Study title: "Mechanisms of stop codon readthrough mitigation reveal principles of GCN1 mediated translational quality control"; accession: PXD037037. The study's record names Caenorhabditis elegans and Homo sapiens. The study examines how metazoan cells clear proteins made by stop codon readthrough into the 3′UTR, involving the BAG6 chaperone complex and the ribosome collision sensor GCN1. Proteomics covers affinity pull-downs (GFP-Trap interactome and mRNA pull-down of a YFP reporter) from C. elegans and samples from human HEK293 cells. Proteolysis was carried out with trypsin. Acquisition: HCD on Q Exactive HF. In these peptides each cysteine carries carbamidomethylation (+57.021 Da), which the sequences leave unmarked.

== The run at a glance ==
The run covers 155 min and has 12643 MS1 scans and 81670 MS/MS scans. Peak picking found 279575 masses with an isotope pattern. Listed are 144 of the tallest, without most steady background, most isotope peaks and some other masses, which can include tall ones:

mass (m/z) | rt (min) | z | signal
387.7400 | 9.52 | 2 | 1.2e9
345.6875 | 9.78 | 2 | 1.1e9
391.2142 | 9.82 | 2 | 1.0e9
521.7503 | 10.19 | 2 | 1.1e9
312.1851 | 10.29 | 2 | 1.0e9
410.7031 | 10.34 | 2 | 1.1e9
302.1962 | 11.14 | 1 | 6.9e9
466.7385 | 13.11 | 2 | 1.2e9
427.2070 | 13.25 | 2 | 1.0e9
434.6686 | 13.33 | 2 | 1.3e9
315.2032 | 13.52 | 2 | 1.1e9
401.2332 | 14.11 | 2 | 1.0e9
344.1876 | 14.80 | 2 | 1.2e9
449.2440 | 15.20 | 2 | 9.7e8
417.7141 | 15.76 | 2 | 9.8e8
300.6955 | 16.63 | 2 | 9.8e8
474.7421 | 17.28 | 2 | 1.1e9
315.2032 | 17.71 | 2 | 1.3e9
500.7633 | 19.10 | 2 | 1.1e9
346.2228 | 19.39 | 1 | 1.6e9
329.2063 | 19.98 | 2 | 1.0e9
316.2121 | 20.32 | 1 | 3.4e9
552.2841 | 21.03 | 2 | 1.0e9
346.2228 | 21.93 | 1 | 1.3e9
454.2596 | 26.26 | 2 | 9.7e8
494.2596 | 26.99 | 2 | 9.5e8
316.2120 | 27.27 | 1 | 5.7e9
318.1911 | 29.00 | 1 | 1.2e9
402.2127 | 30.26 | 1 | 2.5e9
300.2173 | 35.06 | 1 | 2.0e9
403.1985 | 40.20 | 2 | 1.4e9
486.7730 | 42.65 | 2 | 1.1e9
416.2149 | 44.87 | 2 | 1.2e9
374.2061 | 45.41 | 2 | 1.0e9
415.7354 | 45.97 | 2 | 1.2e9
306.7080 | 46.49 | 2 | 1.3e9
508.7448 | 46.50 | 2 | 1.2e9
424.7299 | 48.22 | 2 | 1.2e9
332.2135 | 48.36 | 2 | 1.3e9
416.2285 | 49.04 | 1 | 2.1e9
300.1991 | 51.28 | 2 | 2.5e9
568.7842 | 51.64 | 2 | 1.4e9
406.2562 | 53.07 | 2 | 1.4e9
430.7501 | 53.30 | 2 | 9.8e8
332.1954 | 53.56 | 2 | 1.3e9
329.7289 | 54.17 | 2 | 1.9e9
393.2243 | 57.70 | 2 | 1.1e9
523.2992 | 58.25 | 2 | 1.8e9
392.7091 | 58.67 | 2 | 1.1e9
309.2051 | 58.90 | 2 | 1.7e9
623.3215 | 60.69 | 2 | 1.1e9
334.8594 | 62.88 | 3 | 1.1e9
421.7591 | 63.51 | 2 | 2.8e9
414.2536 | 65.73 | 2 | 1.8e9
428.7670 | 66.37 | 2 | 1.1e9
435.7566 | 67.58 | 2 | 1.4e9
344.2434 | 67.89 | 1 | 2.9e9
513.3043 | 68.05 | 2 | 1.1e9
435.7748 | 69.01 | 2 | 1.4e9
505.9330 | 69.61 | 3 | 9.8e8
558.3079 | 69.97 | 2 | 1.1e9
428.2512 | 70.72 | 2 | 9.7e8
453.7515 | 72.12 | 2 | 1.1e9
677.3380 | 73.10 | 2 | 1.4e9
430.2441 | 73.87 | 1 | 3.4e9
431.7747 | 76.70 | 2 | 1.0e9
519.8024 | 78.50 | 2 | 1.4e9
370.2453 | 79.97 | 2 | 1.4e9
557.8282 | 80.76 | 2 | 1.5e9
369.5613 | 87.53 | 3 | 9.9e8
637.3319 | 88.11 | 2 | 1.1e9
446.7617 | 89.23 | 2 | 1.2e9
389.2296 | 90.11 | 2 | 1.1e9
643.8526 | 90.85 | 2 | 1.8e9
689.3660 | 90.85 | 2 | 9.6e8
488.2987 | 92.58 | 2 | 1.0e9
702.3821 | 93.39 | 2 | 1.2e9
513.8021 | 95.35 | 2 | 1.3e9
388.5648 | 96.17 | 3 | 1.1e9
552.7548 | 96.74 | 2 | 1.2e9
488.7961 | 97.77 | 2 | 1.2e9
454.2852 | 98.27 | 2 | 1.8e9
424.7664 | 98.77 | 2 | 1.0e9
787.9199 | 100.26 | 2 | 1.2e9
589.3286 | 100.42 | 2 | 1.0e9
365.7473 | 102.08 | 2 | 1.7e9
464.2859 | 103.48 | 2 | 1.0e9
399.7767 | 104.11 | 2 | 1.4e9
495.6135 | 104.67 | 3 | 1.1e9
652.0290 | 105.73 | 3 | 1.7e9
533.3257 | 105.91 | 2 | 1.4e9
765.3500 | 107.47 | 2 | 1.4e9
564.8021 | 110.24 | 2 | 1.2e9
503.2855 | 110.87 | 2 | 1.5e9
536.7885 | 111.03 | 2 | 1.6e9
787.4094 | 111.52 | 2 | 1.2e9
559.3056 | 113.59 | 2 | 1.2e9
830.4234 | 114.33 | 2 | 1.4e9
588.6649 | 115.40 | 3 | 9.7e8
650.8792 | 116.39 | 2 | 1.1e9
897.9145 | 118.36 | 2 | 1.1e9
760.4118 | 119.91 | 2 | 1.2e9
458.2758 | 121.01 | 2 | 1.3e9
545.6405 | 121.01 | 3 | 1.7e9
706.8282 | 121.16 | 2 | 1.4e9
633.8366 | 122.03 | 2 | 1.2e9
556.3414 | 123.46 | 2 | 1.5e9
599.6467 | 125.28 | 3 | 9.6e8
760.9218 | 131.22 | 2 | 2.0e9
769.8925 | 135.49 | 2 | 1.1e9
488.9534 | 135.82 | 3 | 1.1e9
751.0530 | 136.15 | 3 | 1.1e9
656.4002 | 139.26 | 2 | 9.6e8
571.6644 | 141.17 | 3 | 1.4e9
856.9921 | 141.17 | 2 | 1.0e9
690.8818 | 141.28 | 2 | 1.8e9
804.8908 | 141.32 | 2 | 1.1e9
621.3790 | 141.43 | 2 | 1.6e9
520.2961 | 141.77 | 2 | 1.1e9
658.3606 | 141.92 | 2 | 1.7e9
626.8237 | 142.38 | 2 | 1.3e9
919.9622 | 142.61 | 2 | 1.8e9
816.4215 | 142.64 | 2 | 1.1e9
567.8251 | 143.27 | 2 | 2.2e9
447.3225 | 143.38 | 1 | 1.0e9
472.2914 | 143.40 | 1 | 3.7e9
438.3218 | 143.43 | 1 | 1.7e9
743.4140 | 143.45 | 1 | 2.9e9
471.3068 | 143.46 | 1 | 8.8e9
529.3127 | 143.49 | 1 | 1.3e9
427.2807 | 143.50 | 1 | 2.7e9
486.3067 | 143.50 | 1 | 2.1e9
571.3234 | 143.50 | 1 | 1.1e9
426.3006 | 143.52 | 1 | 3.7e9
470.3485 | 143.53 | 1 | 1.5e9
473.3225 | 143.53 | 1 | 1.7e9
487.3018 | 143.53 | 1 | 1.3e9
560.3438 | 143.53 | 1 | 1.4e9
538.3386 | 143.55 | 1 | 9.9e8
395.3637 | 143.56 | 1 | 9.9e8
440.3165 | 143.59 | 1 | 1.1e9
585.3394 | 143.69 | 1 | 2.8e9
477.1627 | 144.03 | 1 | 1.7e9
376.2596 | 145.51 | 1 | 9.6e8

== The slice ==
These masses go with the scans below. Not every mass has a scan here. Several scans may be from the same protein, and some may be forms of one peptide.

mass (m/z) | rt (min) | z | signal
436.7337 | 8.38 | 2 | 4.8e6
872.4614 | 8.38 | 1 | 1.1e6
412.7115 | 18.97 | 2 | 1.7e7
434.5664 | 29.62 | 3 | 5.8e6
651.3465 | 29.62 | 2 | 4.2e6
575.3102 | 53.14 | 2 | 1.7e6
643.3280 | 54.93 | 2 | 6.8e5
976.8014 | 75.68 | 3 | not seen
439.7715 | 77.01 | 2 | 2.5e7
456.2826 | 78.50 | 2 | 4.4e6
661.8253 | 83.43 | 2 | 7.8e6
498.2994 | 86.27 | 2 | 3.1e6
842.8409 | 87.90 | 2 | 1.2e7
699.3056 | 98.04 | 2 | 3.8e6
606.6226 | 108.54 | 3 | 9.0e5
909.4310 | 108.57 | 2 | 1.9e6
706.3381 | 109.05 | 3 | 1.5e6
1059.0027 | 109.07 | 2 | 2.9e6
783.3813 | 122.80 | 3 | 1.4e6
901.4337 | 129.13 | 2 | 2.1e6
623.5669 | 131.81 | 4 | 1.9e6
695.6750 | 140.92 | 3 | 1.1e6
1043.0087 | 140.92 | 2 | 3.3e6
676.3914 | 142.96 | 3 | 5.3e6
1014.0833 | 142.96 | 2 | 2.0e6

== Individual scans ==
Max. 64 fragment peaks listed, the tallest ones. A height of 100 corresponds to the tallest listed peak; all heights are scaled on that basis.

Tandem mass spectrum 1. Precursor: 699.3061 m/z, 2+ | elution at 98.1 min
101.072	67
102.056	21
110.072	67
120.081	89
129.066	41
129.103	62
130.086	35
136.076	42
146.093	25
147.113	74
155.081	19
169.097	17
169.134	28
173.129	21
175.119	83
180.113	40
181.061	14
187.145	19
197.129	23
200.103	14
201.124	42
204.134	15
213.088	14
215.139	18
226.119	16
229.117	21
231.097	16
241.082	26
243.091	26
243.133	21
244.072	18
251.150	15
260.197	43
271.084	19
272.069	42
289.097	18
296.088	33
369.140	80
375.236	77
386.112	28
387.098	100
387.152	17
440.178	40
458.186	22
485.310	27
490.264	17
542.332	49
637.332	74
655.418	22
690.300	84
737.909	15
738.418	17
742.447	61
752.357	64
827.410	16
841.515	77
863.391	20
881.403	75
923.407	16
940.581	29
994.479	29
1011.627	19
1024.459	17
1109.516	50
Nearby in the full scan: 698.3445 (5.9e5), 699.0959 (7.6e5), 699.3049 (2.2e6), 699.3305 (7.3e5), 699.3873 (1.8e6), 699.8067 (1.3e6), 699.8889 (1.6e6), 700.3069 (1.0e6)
Ions assigned: 175.12 is y1, 375.24 is y3, 490.26 is y4, 637.33 is y5, 752.36 is y6, 881.40 is y7, 994.48 is y8, 1109.52 is y9, 289.10 is b2, 863.39 is y7-18, 271.08 is b2-18, 272.07 is b2-17, 386.11 is b3-18, 387.10 is b3-17, 101.07 is a1, 690.30 is parent-18(2+), 102.06 is imm(E), 120.08 is imm(F)
Match: QCDLEDFDSIR
Conf.: confident, 99%

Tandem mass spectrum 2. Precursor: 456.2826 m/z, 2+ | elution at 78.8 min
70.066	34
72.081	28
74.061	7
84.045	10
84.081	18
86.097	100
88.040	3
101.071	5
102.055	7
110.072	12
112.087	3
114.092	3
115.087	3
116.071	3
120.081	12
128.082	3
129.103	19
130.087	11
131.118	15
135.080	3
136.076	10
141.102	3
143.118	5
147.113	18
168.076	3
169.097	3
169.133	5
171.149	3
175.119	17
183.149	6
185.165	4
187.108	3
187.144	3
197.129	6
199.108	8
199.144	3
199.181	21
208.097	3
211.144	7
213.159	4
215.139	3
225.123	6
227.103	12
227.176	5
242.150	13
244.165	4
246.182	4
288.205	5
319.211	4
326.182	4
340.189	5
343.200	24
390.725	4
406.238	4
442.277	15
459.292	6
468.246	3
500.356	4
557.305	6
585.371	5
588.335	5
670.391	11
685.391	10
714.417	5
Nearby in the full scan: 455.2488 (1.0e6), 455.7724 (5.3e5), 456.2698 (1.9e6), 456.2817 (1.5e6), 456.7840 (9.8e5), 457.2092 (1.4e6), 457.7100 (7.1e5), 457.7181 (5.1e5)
Ions assigned: 147.11 is y1, 459.29 is y4, 588.34 is y5, 685.39 is y6, 343.20 is y6(2+), 227.18 is b2, 129.10 is y1-18, 130.09 is y1-17, 199.18 is a2, 340.19 is internal LPE, 468.25 is internal PELQ, 70.07 is imm(P), 84.05 is imm(E-18), 84.08 is imm(K-17), 86.10 is imm(L/I), 101.07 is imm(Q), 102.06 is imm(E)
Match: LLPELQAK
Conf.: fairly confident, 90%

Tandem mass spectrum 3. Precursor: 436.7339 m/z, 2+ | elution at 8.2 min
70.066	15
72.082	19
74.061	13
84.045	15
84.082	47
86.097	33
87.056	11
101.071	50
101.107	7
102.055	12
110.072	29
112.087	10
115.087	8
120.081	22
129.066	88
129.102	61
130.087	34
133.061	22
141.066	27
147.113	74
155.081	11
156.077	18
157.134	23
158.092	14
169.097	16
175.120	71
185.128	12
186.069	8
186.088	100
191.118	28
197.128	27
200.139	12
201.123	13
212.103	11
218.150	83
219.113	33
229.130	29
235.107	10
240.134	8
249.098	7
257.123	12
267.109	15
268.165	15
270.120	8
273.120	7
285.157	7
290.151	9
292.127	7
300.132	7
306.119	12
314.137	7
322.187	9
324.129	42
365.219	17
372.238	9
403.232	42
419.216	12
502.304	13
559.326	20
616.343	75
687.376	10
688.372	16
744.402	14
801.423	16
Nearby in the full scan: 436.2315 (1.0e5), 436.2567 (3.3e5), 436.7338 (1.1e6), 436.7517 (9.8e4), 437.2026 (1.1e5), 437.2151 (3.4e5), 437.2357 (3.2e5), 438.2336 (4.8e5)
Ions assigned: 147.11 is y1, 218.15 is y2, 403.23 is y4, 502.30 is y5, 559.33 is y6, 616.34 is y7, 687.38 is y8, 744.40 is y9, 801.42 is y10, 129.07 is b2, 186.09 is b3, 257.12 is b4, 129.10 is y1-18, 130.09 is y1-17, 200.14 is y2-18, 201.12 is y2-17, 101.07 is a2, 158.09 is a3, 229.13 is a4, 285.16 is internal VGQ, 72.08 is imm(V), 84.05 is imm(Q-17), 84.08 is imm(K-17), 101.11 is imm(K)
Match: AGGAGGVGQAK
Conf.: confident, 99%

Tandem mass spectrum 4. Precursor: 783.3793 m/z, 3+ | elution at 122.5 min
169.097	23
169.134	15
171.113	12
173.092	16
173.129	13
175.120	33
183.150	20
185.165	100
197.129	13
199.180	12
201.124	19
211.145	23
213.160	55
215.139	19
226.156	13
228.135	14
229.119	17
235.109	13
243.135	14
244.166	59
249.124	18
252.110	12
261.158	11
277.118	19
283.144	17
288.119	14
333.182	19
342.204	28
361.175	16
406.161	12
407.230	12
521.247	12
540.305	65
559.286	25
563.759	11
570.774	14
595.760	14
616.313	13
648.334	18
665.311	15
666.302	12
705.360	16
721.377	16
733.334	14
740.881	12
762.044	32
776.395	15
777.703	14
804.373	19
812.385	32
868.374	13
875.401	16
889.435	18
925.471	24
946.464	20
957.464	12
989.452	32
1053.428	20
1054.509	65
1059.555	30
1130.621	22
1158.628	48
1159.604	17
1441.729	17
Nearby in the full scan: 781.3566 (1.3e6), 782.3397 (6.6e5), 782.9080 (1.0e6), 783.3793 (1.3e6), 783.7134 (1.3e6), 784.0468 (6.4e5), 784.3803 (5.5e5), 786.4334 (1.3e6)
Ions assigned: 175.12 is y1, 868.37 is y7, 1053.43 is y9, 595.76 is y10(2+), 277.12 is b2, 889.44 is b7, 946.46 is b8, 1059.56 is b9, 1158.63 is b10, 648.33 is b11(2+), 705.36 is b12(2+), 740.88 is b13(2+), 776.40 is b14(2+), 733.33 is y6-64, 875.40 is y8-64, 989.45 is y9-64, 563.76 is y10-64(2+), 249.12 is a2, 1130.62 is a10, 762.04 is parent-64(3+), 777.70 is parent-17(3+)
Match: FELDRIDGIVHNAAMM[Oxidation]QSER
Conf.: tentative, 60%
Other possibilities: FELDRIDGIVHNAAM[Oxidation]MQSER [tentative, 40%]
Too few site-determining ions to place the modification firmly.

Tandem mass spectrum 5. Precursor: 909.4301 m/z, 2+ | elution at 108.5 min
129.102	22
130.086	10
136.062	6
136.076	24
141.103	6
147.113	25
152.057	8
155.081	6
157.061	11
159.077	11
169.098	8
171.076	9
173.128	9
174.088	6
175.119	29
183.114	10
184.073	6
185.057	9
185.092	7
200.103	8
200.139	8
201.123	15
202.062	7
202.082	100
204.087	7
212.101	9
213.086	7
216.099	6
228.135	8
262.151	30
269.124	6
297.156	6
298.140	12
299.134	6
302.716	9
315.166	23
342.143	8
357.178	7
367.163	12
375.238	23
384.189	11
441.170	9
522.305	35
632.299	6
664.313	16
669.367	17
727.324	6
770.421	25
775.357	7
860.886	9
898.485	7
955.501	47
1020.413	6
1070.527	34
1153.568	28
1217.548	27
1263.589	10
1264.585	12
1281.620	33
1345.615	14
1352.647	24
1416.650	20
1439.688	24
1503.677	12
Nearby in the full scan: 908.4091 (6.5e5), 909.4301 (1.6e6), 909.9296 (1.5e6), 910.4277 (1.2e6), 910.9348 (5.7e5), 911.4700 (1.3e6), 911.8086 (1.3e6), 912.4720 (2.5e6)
Ions assigned: 175.12 is y1, 262.15 is y2, 375.24 is y3, 522.31 is y4, 669.37 is y5, 770.42 is y6, 898.49 is y7, 955.50 is y8, 1070.53 is y9, 1217.55 is y10, 1345.62 is y11, 1416.65 is y12, 1503.68 is y13, 202.08 is b2, 315.17 is b3, 1153.57 is y10-64, 1281.62 is y11-64, 664.31 is y11-18(2+), 1439.69 is y13-64, 184.07 is b2-18, 185.06 is b2-17, 297.16 is b3-18, 298.14 is b3-17, 384.19 is b4-18, 174.09 is a2, 159.08 is internal SA, 173.13 is internal LS-28, 183.11 is internal LS-18, 200.10 is internal AQ, 200.14 is internal NL-28, 201.12 is internal LS, 228.14 is internal NL
Match: SNLSAQM[Oxidation]DGQTFFLSR
Conf.: confident, 99%

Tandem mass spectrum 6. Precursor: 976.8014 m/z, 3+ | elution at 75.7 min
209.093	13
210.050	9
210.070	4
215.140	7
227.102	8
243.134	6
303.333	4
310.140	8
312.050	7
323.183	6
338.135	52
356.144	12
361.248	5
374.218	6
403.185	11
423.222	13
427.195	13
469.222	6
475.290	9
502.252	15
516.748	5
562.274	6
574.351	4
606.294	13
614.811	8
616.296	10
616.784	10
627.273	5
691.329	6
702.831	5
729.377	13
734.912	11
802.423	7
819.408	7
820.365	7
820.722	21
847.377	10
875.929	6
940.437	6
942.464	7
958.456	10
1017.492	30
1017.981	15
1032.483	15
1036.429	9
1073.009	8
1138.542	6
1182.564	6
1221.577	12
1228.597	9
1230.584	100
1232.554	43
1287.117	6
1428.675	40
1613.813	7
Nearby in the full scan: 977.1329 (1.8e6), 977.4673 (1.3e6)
Ions assigned: 374.22 is y4, 562.27 is y6, 691.33 is y7, 820.37 is y8, 1036.43 is y10, 1232.55 is y12, 616.78 is y12(2+), 1428.68 is y14, 1613.81 is y16, 875.93 is y17(2+), 940.44 is y18(2+), 1017.49 is y20(2+), 1138.54 is y22(2+), 1230.58 is y24(2+), 1287.12 is y25(2+), 227.10 is b2, 356.14 is b3, 469.22 is b4, 1073.01 is y21-17(2+), 1221.58 is y24-18(2+), 209.09 is b2-18, 338.14 is b3-18, 1032.48 is b10-17, 215.14 is internal EI-28, 243.13 is internal EI, 323.18 is internal HGK, 427.20 is internal PSNQ, 606.29 is internal PGEHGK
Match: EPEIPSNQPGEHGKPVPVTDEEGMAAGR
Conf.: confident, 99%

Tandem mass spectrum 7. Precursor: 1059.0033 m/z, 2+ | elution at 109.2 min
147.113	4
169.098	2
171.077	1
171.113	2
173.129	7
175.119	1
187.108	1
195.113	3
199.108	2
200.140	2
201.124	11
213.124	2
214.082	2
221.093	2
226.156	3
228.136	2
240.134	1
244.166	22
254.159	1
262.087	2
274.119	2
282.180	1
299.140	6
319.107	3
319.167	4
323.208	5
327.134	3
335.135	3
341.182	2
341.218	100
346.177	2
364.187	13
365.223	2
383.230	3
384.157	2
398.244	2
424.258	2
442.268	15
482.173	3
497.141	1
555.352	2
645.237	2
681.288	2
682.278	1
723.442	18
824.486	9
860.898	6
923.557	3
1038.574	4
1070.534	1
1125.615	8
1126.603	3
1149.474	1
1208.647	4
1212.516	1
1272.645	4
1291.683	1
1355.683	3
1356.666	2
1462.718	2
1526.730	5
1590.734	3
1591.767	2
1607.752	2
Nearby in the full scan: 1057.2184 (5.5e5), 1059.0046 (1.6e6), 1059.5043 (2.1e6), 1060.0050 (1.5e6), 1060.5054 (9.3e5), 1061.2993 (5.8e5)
Ions assigned: 147.11 is y1, 244.17 is y2, 341.22 is y3, 442.27 is y4, 555.35 is y5, 723.44 is y7, 824.49 is y8, 923.56 is y9, 1038.57 is y10, 1125.62 is y11, 1272.65 is y12, 1590.73 is y15, 201.12 is b2, 364.19 is b3, 226.16 is y2-18, 323.21 is y3-18, 424.26 is y4-18, 1208.65 is y12-64, 1355.68 is y13-64, 346.18 is b3-18, 681.29 is b6-17, 173.13 is a2, 169.10 is internal PA, 171.11 is internal TP-28, 195.11 is internal PP, 199.11 is internal TP, 221.09 is internal YG, 262.09 is internal NM[Oxidation], 282.18 is internal PAL, 299.14 is internal YY-28, 319.11 is internal GNM[Oxidation], 327.13 is internal YY, 335.14 is internal YGN, 383.23 is internal TPAL, 384.16 is internal YYG, 482.17 is internal YGNM[Oxidation], 497.14 is internal M[Oxidation]M[Oxidation]SD
Match: SLYYGNM[Oxidation]M[Oxidation]SDVTPALTPPK
Conf.: confident, 99%

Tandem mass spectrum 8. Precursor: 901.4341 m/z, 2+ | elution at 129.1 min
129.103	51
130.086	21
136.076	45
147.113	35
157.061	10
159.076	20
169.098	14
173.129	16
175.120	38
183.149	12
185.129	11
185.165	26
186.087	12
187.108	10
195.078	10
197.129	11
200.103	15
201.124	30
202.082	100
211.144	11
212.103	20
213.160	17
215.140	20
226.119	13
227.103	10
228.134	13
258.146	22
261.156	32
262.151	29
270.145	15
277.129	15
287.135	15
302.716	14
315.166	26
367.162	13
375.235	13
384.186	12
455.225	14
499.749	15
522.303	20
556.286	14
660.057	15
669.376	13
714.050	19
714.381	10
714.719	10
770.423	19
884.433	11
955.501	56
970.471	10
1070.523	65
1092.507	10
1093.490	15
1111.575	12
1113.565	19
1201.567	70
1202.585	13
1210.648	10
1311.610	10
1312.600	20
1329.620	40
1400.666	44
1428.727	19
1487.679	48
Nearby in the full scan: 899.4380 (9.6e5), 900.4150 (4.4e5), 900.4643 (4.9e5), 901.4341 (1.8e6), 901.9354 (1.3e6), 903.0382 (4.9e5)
Compared with scan 5, the neutral mass is about 15.99 Da lighter. Recurring here: scan 5's y1, y2, y3, y4, y5, y6, y8 and y9. Shifted by that mass: that scan's y10 to 1201.57, y11 to 1329.62, y12 to 1400.67.
Ions assigned: 175.12 is y1, 262.15 is y2, 375.24 is y3, 522.30 is y4, 669.38 is y5, 770.42 is y6, 955.50 is y8, 1070.52 is y9, 1201.57 is y10, 1329.62 is y11, 1400.67 is y12, 202.08 is b2, 315.17 is b3, 1311.61 is y11-18, 1312.60 is y11-17, 384.19 is b4-18, 455.23 is b5-18, 159.08 is internal SA, 173.13 is internal LS-28, 186.09 is internal GQ, 200.10 is internal AQ, 201.12 is internal LS, 228.13 is internal NL, 287.14 is internal SAQ
Match: SNLSAQMDGQTFFLSR
Conf.: confident, 99%

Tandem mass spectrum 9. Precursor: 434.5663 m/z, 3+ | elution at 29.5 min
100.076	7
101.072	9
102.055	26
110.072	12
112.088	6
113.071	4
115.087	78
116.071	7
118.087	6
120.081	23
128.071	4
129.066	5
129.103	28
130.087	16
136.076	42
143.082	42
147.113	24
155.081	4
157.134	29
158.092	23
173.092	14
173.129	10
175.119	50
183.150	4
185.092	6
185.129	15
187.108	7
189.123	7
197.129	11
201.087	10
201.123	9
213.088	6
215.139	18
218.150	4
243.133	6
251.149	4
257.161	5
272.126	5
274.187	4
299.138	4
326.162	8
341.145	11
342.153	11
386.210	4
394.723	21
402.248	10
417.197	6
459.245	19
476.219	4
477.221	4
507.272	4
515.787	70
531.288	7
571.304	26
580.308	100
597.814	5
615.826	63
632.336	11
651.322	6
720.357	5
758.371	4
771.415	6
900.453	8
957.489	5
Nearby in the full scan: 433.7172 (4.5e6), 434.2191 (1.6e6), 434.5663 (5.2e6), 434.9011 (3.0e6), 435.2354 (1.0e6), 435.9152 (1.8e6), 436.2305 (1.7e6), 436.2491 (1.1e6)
Ions assigned: 175.12 is y1, 274.19 is y2, 402.25 is y3, 531.29 is y4, 632.34 is y5, 394.72 is y6(2+), 459.25 is y7(2+), 515.79 is y8(2+), 580.31 is y9(2+), 615.83 is y10(2+), 143.08 is b2, 272.13 is b3, 900.45 is b8, 158.09 is y1-17, 257.16 is y2-17, 771.42 is y6-17, 507.27 is y8-17(2+), 571.30 is y9-18(2+), 115.09 is a2, 173.09 is internal AE-28, 201.09 is internal AE, 215.14 is internal EL-28, 243.13 is internal EL, 101.07 is imm(Q), 102.06 is imm(E), 112.09 is imm(R-17)
Match: AAELERTEQVR
Conf.: confident, 99%

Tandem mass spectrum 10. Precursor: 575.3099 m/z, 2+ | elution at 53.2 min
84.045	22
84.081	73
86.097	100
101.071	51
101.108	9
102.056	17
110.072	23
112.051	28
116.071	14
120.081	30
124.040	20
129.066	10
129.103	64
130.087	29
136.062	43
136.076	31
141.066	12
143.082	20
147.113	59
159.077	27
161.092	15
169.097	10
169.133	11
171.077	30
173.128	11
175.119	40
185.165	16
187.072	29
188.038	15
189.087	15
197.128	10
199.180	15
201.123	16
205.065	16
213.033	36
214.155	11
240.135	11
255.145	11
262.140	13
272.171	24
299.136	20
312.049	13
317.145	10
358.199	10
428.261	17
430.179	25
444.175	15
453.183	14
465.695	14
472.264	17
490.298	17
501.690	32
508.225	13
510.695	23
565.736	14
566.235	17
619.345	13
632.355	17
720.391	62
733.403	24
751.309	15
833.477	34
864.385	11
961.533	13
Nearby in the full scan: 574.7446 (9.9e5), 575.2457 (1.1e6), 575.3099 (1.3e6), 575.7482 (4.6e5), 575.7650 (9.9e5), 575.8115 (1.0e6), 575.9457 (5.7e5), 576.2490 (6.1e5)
Ions assigned: 175.12 is y1, 490.30 is y4, 619.35 is y5, 720.39 is y6, 833.48 is y7, 961.53 is y8, 189.09 is b2, 317.15 is b3, 472.26 is y8-18(2+), 171.08 is b2-18, 299.14 is b3-18, 161.09 is a2, 84.05 is imm(E-18), 86.10 is imm(L/I), 101.07 is imm(Q), 102.06 is imm(E)
Match: STQITETITR
Conf.: confident, 99%

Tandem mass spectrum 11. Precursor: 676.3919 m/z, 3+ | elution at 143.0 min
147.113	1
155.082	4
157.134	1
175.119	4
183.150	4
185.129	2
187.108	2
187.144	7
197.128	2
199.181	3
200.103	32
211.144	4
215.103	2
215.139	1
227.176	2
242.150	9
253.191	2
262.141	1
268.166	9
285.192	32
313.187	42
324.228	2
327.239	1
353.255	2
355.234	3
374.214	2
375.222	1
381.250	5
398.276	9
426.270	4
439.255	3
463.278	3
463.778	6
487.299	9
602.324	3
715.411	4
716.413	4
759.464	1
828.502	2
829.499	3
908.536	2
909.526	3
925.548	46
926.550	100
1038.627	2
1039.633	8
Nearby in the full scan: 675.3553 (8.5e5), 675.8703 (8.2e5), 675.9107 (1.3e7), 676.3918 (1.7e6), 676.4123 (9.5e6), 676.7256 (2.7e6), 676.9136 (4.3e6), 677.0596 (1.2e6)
Ions assigned: 147.11 is y1, 262.14 is y2, 375.22 is y3, 759.46 is y7, 215.14 is b2, 197.13 is b2-18, 268.17 is b3-18, 187.14 is a2
Match: TIATNHLGSFLLTGLLLDK
Conf.: fairly confident, 90%

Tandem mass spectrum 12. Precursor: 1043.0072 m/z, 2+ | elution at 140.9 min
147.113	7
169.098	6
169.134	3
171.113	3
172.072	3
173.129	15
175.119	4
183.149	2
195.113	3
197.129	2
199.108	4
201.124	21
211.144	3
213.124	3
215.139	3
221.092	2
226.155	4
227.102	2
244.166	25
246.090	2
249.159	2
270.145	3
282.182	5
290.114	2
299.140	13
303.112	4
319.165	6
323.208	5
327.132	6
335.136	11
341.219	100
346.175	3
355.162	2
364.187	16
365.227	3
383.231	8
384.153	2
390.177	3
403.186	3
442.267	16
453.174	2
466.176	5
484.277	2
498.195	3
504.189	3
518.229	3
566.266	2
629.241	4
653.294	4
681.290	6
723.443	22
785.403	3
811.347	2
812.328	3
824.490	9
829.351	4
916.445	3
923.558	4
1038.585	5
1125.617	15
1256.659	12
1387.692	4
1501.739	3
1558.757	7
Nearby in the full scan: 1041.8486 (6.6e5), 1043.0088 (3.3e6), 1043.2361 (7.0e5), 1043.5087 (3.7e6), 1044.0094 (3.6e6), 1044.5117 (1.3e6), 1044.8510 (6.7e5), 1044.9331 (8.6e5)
Relative to scan 7, this peptide measures about 31.99 Da lighter. The peaks in common include that scan's y2, y3, y4, y7, y8, y9, y10 and y11. Shifted by that mass: scan 7's y15 to 1558.76.
Ions assigned: 147.11 is y1, 244.17 is y2, 341.22 is y3, 442.27 is y4, 723.44 is y7, 824.49 is y8, 923.56 is y9, 1038.59 is y10, 1125.62 is y11, 1256.66 is y12, 1387.69 is y13, 1501.74 is y14, 1558.76 is y15, 201.12 is b2, 364.19 is b3, 829.35 is b7, 226.16 is y2-18, 323.21 is y3-18, 346.18 is b3-18, 566.27 is b5-18, 681.29 is b6-17, 811.35 is b7-18, 812.33 is b7-17, 173.13 is a2, 169.10 is internal PA, 171.11 is internal TP-28, 172.07 is internal GN, 195.11 is internal PP, 197.13 is internal LT-18, 199.11 is internal TP, 215.14 is internal LT, 221.09 is internal YG, 246.09 is internal NM, 270.15 is internal TPA, 282.18 is internal PAL, 299.14 is internal YY-28, 303.11 is internal GNM, 327.13 is internal YY, 335.14 is internal YGN, 383.23 is internal TPAL, 384.15 is internal YYG, 403.19 is internal SDVT, 466.18 is internal YGNM
Match: SLYYGNMMSDVTPALTPPK
Conf.: confident, 99%

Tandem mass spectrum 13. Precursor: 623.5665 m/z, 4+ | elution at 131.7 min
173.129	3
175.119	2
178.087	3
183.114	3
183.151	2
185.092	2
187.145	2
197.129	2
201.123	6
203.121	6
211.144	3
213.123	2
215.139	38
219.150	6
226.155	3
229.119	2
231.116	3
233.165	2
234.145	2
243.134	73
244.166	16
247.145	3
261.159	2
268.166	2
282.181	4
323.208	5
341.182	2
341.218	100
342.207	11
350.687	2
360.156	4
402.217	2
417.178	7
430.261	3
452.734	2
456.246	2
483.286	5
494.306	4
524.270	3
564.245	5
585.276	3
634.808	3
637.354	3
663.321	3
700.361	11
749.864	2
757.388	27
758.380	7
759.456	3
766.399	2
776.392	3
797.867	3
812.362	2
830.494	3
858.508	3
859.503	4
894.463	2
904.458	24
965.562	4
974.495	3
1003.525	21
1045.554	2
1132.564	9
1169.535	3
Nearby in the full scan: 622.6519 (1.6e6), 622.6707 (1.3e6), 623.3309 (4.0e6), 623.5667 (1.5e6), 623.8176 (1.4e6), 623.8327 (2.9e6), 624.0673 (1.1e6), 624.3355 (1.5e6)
Ions assigned: 494.31 is y4, 1169.54 is y10, 585.28 is y10(2+), 634.81 is y11(2+), 749.86 is y13(2+), 185.09 is b2, 524.27 is b5, 637.35 is b6, 766.40 is b7, 894.46 is b8
Match: SPPELIEQVVMVDDDSDKPHLK
Conf.: fairly confident, 90%
Further peaks fit a co-eluting peptide: IEVFGPFDPPK, charge 2, m/z 623.33; its peaks: 243.13 is b2, 244.17 is y2, 341.22 is y3, 456.25 is y4, 700.36 is y6, 757.39 is y7, 904.46 is y8, 1003.53 is y9, 1132.56 is y10

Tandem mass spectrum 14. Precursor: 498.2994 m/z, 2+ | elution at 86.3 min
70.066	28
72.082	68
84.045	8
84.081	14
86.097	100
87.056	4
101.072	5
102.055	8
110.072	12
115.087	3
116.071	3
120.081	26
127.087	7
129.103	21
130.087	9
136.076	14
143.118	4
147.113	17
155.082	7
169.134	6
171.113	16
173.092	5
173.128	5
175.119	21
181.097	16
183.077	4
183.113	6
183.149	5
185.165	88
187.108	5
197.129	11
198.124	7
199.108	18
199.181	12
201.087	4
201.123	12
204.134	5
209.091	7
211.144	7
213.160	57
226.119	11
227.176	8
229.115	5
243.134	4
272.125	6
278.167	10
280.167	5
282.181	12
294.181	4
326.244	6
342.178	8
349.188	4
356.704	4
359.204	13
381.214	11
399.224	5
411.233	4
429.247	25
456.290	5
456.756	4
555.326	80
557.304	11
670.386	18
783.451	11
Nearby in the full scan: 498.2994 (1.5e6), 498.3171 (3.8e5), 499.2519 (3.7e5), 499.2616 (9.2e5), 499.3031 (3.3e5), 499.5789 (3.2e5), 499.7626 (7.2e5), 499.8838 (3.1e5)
Ions assigned: 175.12 is y1, 359.20 is y3, 555.33 is y5, 278.17 is y5(2+), 213.16 is b2, 326.24 is b3, 342.18 is y3-17, 185.17 is a2, 169.13 is internal PV-28, 197.13 is internal PV, 199.18 is internal LL-28, 227.18 is internal LL, 294.18 is internal PVP, 381.21 is internal PVPS, 70.07 is imm(P), 72.08 is imm(V), 86.10 is imm(L/I)
Match: VLLDPVPSR
Conf.: fairly confident, 90%

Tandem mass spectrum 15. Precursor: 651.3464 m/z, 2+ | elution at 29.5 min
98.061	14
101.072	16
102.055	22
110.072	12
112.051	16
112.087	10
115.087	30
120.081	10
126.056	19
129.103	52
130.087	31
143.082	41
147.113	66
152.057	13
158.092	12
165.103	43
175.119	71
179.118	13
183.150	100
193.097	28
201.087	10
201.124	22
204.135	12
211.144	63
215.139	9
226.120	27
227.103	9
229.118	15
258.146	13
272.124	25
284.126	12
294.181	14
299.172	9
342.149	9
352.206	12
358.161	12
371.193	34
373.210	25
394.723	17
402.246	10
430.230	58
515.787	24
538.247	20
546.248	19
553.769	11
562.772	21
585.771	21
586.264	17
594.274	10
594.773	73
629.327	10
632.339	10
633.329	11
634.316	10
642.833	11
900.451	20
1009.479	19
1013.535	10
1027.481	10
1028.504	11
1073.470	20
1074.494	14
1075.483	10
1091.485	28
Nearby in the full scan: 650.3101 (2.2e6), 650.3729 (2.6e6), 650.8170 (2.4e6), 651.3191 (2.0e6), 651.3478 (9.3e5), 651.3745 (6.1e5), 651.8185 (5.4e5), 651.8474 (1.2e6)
Same neutral mass as scan 9, at another charge and at about the same time. Recurring here: that scan's b2, b3, b8, y1, y3, y5, y6(2+) and y8(2+).
Ions assigned: 175.12 is y1, 402.25 is y3, 632.34 is y5, 394.72 is y6(2+), 515.79 is y8(2+), 143.08 is b2, 272.12 is b3, 900.45 is b8, 1028.50 is b9, 158.09 is y1-17, 1013.54 is y8-17, 115.09 is a2, 642.83 is parent-17(2+), 101.07 is imm(Q), 102.06 is imm(E), 112.09 is imm(R-17)
Match: AAELERTEQVR
Conf.: confident, 99%

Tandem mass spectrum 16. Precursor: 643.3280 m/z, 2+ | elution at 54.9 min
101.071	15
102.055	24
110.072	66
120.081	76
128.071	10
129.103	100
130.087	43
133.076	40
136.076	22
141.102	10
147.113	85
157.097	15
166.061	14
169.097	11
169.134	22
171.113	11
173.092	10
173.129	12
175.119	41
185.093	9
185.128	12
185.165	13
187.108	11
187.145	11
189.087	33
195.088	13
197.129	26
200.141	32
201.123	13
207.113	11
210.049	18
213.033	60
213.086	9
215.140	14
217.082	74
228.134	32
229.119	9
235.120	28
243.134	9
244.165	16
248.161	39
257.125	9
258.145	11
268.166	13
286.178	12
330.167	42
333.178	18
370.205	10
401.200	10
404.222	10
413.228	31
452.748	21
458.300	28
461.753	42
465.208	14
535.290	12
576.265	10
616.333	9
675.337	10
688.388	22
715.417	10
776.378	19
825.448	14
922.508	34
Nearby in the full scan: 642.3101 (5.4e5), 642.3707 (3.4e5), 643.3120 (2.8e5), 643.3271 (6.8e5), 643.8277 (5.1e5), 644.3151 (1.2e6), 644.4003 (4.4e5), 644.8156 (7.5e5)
Ions assigned: 147.11 is y1, 248.16 is y2, 458.30 is y4, 688.39 is y6, 825.45 is y7, 413.23 is y7(2+), 922.51 is y8, 461.75 is y8(2+), 535.29 is y9(2+), 217.08 is b2, 129.10 is y1-18, 130.09 is y1-17, 404.22 is y7-18(2+), 452.75 is y8-18(2+), 189.09 is a2, 187.15 is internal LT-28, 197.13 is internal LT-18, 215.14 is internal LT, 235.12 is internal PH, 465.21 is internal PHTE, 102.06 is imm(E), 110.07 is imm(H), 120.08 is imm(F)
Match: SEFPHTEPLTK
Conf.: confident, 99%

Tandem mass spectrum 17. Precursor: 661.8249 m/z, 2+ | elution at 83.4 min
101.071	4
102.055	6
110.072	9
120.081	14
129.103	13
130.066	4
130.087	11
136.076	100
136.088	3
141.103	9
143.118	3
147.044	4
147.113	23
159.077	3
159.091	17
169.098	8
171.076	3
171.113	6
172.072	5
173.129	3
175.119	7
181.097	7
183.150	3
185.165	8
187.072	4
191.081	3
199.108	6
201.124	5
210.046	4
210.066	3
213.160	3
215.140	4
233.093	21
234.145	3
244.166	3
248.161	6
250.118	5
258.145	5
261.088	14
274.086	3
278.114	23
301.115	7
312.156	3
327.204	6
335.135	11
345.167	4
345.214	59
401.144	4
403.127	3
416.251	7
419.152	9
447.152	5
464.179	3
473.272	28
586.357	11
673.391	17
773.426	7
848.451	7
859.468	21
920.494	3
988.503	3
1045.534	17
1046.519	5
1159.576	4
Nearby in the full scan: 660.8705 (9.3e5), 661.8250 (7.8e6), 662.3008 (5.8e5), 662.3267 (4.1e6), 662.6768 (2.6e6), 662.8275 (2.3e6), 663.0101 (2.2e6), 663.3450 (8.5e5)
Ions assigned: 147.11 is y1, 248.16 is y2, 345.21 is y3, 416.25 is y4, 473.27 is y5, 586.36 is y6, 673.39 is y7, 859.47 is y8, 988.50 is y9, 1045.53 is y10, 1159.58 is y11, 278.11 is b2, 335.14 is b3, 464.18 is b4, 129.10 is y1-18, 130.09 is y1-17, 327.20 is y3-18, 261.09 is b2-17, 447.15 is b4-17, 250.12 is a2, 141.10 is internal AP-28, 143.12 is internal IG-28, 159.08 is internal GE-28, 169.10 is internal AP, 171.11 is internal IG, 172.07 is internal NG, 173.13 is internal SI-28, 181.10 is internal PT-18, 187.07 is internal GE, 199.11 is internal PT, 201.12 is internal SI, 258.15 is internal SIG, 301.12 is internal NGE, 102.06 is imm(E), 136.08 is imm(Y), 159.09 is imm(W)
Match: YNGEWSIGAPTK
Conf.: confident, 99%

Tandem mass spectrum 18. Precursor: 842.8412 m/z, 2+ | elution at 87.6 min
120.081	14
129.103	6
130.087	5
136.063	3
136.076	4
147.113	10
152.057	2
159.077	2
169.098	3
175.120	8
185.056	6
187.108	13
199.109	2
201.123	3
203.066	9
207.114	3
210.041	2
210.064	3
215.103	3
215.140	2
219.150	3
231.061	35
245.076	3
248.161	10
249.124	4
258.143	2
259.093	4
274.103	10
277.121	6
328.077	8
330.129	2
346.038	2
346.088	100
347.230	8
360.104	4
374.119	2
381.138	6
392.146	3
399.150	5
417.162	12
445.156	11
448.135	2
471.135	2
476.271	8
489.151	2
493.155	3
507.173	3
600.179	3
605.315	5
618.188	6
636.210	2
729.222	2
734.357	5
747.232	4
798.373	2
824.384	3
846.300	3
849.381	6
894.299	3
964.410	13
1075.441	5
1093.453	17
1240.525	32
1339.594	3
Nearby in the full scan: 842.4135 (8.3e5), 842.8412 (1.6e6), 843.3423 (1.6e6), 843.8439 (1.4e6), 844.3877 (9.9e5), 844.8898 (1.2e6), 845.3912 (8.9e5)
Ions assigned: 147.11 is y1, 248.16 is y2, 347.23 is y3, 476.27 is y4, 605.32 is y5, 734.36 is y6, 849.38 is y7, 964.41 is y8, 1093.45 is y9, 1240.53 is y10, 1339.59 is y11, 231.06 is b2, 346.09 is b3, 445.16 is b4, 129.10 is y1-18, 130.09 is y1-17, 1075.44 is y9-18, 328.08 is b3-18, 203.07 is a2, 417.16 is a4, 187.11 is internal DV-28, 201.12 is internal VT, 215.10 is internal DV, 245.08 is internal ED, 249.12 is internal FE-28, 259.09 is internal EE, 277.12 is internal FE, 330.13 is internal DDV, 360.10 is internal EDD, 374.12 is internal DEE, 392.15 is internal FED, 507.17 is internal FEDD, 120.08 is imm(F)
Match: DDDVFEDDEEEVTK
Conf.: confident, 99%

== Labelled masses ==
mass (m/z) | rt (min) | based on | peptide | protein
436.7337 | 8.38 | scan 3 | AGGAGGVGQAK | snr-2
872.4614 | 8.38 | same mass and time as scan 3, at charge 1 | AGGAGGVGQAK | snr-2
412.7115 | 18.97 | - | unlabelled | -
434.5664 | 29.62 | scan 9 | AAELERTEQVR | aqp-7
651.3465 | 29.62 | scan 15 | AAELERTEQVR | aqp-7
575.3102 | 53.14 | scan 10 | STQITETITR | fln-2
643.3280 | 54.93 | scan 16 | SEFPHTEPLTK | C2H2-type domain-containing protein (H2L064)
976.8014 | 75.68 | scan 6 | EPEIPSNQPGEHGKPVPVTDEEGMAAGR | gly-7
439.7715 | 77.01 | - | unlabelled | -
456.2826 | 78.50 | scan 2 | LLPELQAK | C2H2-type domain-containing protein (H2L064)
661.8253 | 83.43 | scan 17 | YNGEWSIGAPTK | cnx-1
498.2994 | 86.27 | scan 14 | VLLDPVPSR | plk-2
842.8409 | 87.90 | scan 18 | DDDVFEDDEEEVTK | cnx-1
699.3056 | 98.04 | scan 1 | QCDLEDFDSIR | dhs-24
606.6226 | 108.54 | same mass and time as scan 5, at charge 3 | SNLSAQM[Oxidation]DGQTFFLSR | dhs-24
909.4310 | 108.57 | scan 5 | SNLSAQM[Oxidation]DGQTFFLSR | dhs-24
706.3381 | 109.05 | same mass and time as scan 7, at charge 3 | SLYYGNM[Oxidation]M[Oxidation]SDVTPALTPPK | cnx-1
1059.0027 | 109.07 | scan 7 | SLYYGNM[Oxidation]M[Oxidation]SDVTPALTPPK | cnx-1
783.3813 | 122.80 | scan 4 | FELDRIDGIVHNAAMM[Oxidation]QSER (site uncertain) | dhs-24
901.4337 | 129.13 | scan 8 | SNLSAQMDGQTFFLSR | dhs-24
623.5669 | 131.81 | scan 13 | SPPELIEQVVMVDDDSDKPHLK | gly-7
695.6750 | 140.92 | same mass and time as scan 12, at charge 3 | SLYYGNMMSDVTPALTPPK | cnx-1
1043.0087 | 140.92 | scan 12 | SLYYGNMMSDVTPALTPPK | cnx-1
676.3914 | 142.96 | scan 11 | TIATNHLGSFLLTGLLLDK | dhs-24
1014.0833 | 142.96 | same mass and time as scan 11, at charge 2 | TIATNHLGSFLLTGLLLDK | dhs-24

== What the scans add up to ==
- Scans 1, 4, 5, 8 and 11: 4 peptides of Retinol dehydrogenase 13 (dhs-24, Q9U1Y6). These scans cover residues 105-115, 126-145, 155-173 and 252-267 of its 384 residues.
- Scans 2 and 16: 2 peptides of C2H2-type domain-containing protein (CELE_Y14H12B.1, H2L064). These scans cover residues 175-182 and 225-235 of its 250 residues.
- Scans 6 and 13: 2 peptides of Probable N-acetylgalactosaminyltransferase 7 (gly-7, O61397). These scans cover residues 89-116 and 183-204 of its 601 residues.
- Scans 7, 12, 17 and 18: 3 peptides of Calnexin (cnx-1, P34652). These scans cover residues 22-35, 92-103 and 248-266 of its 619 residues.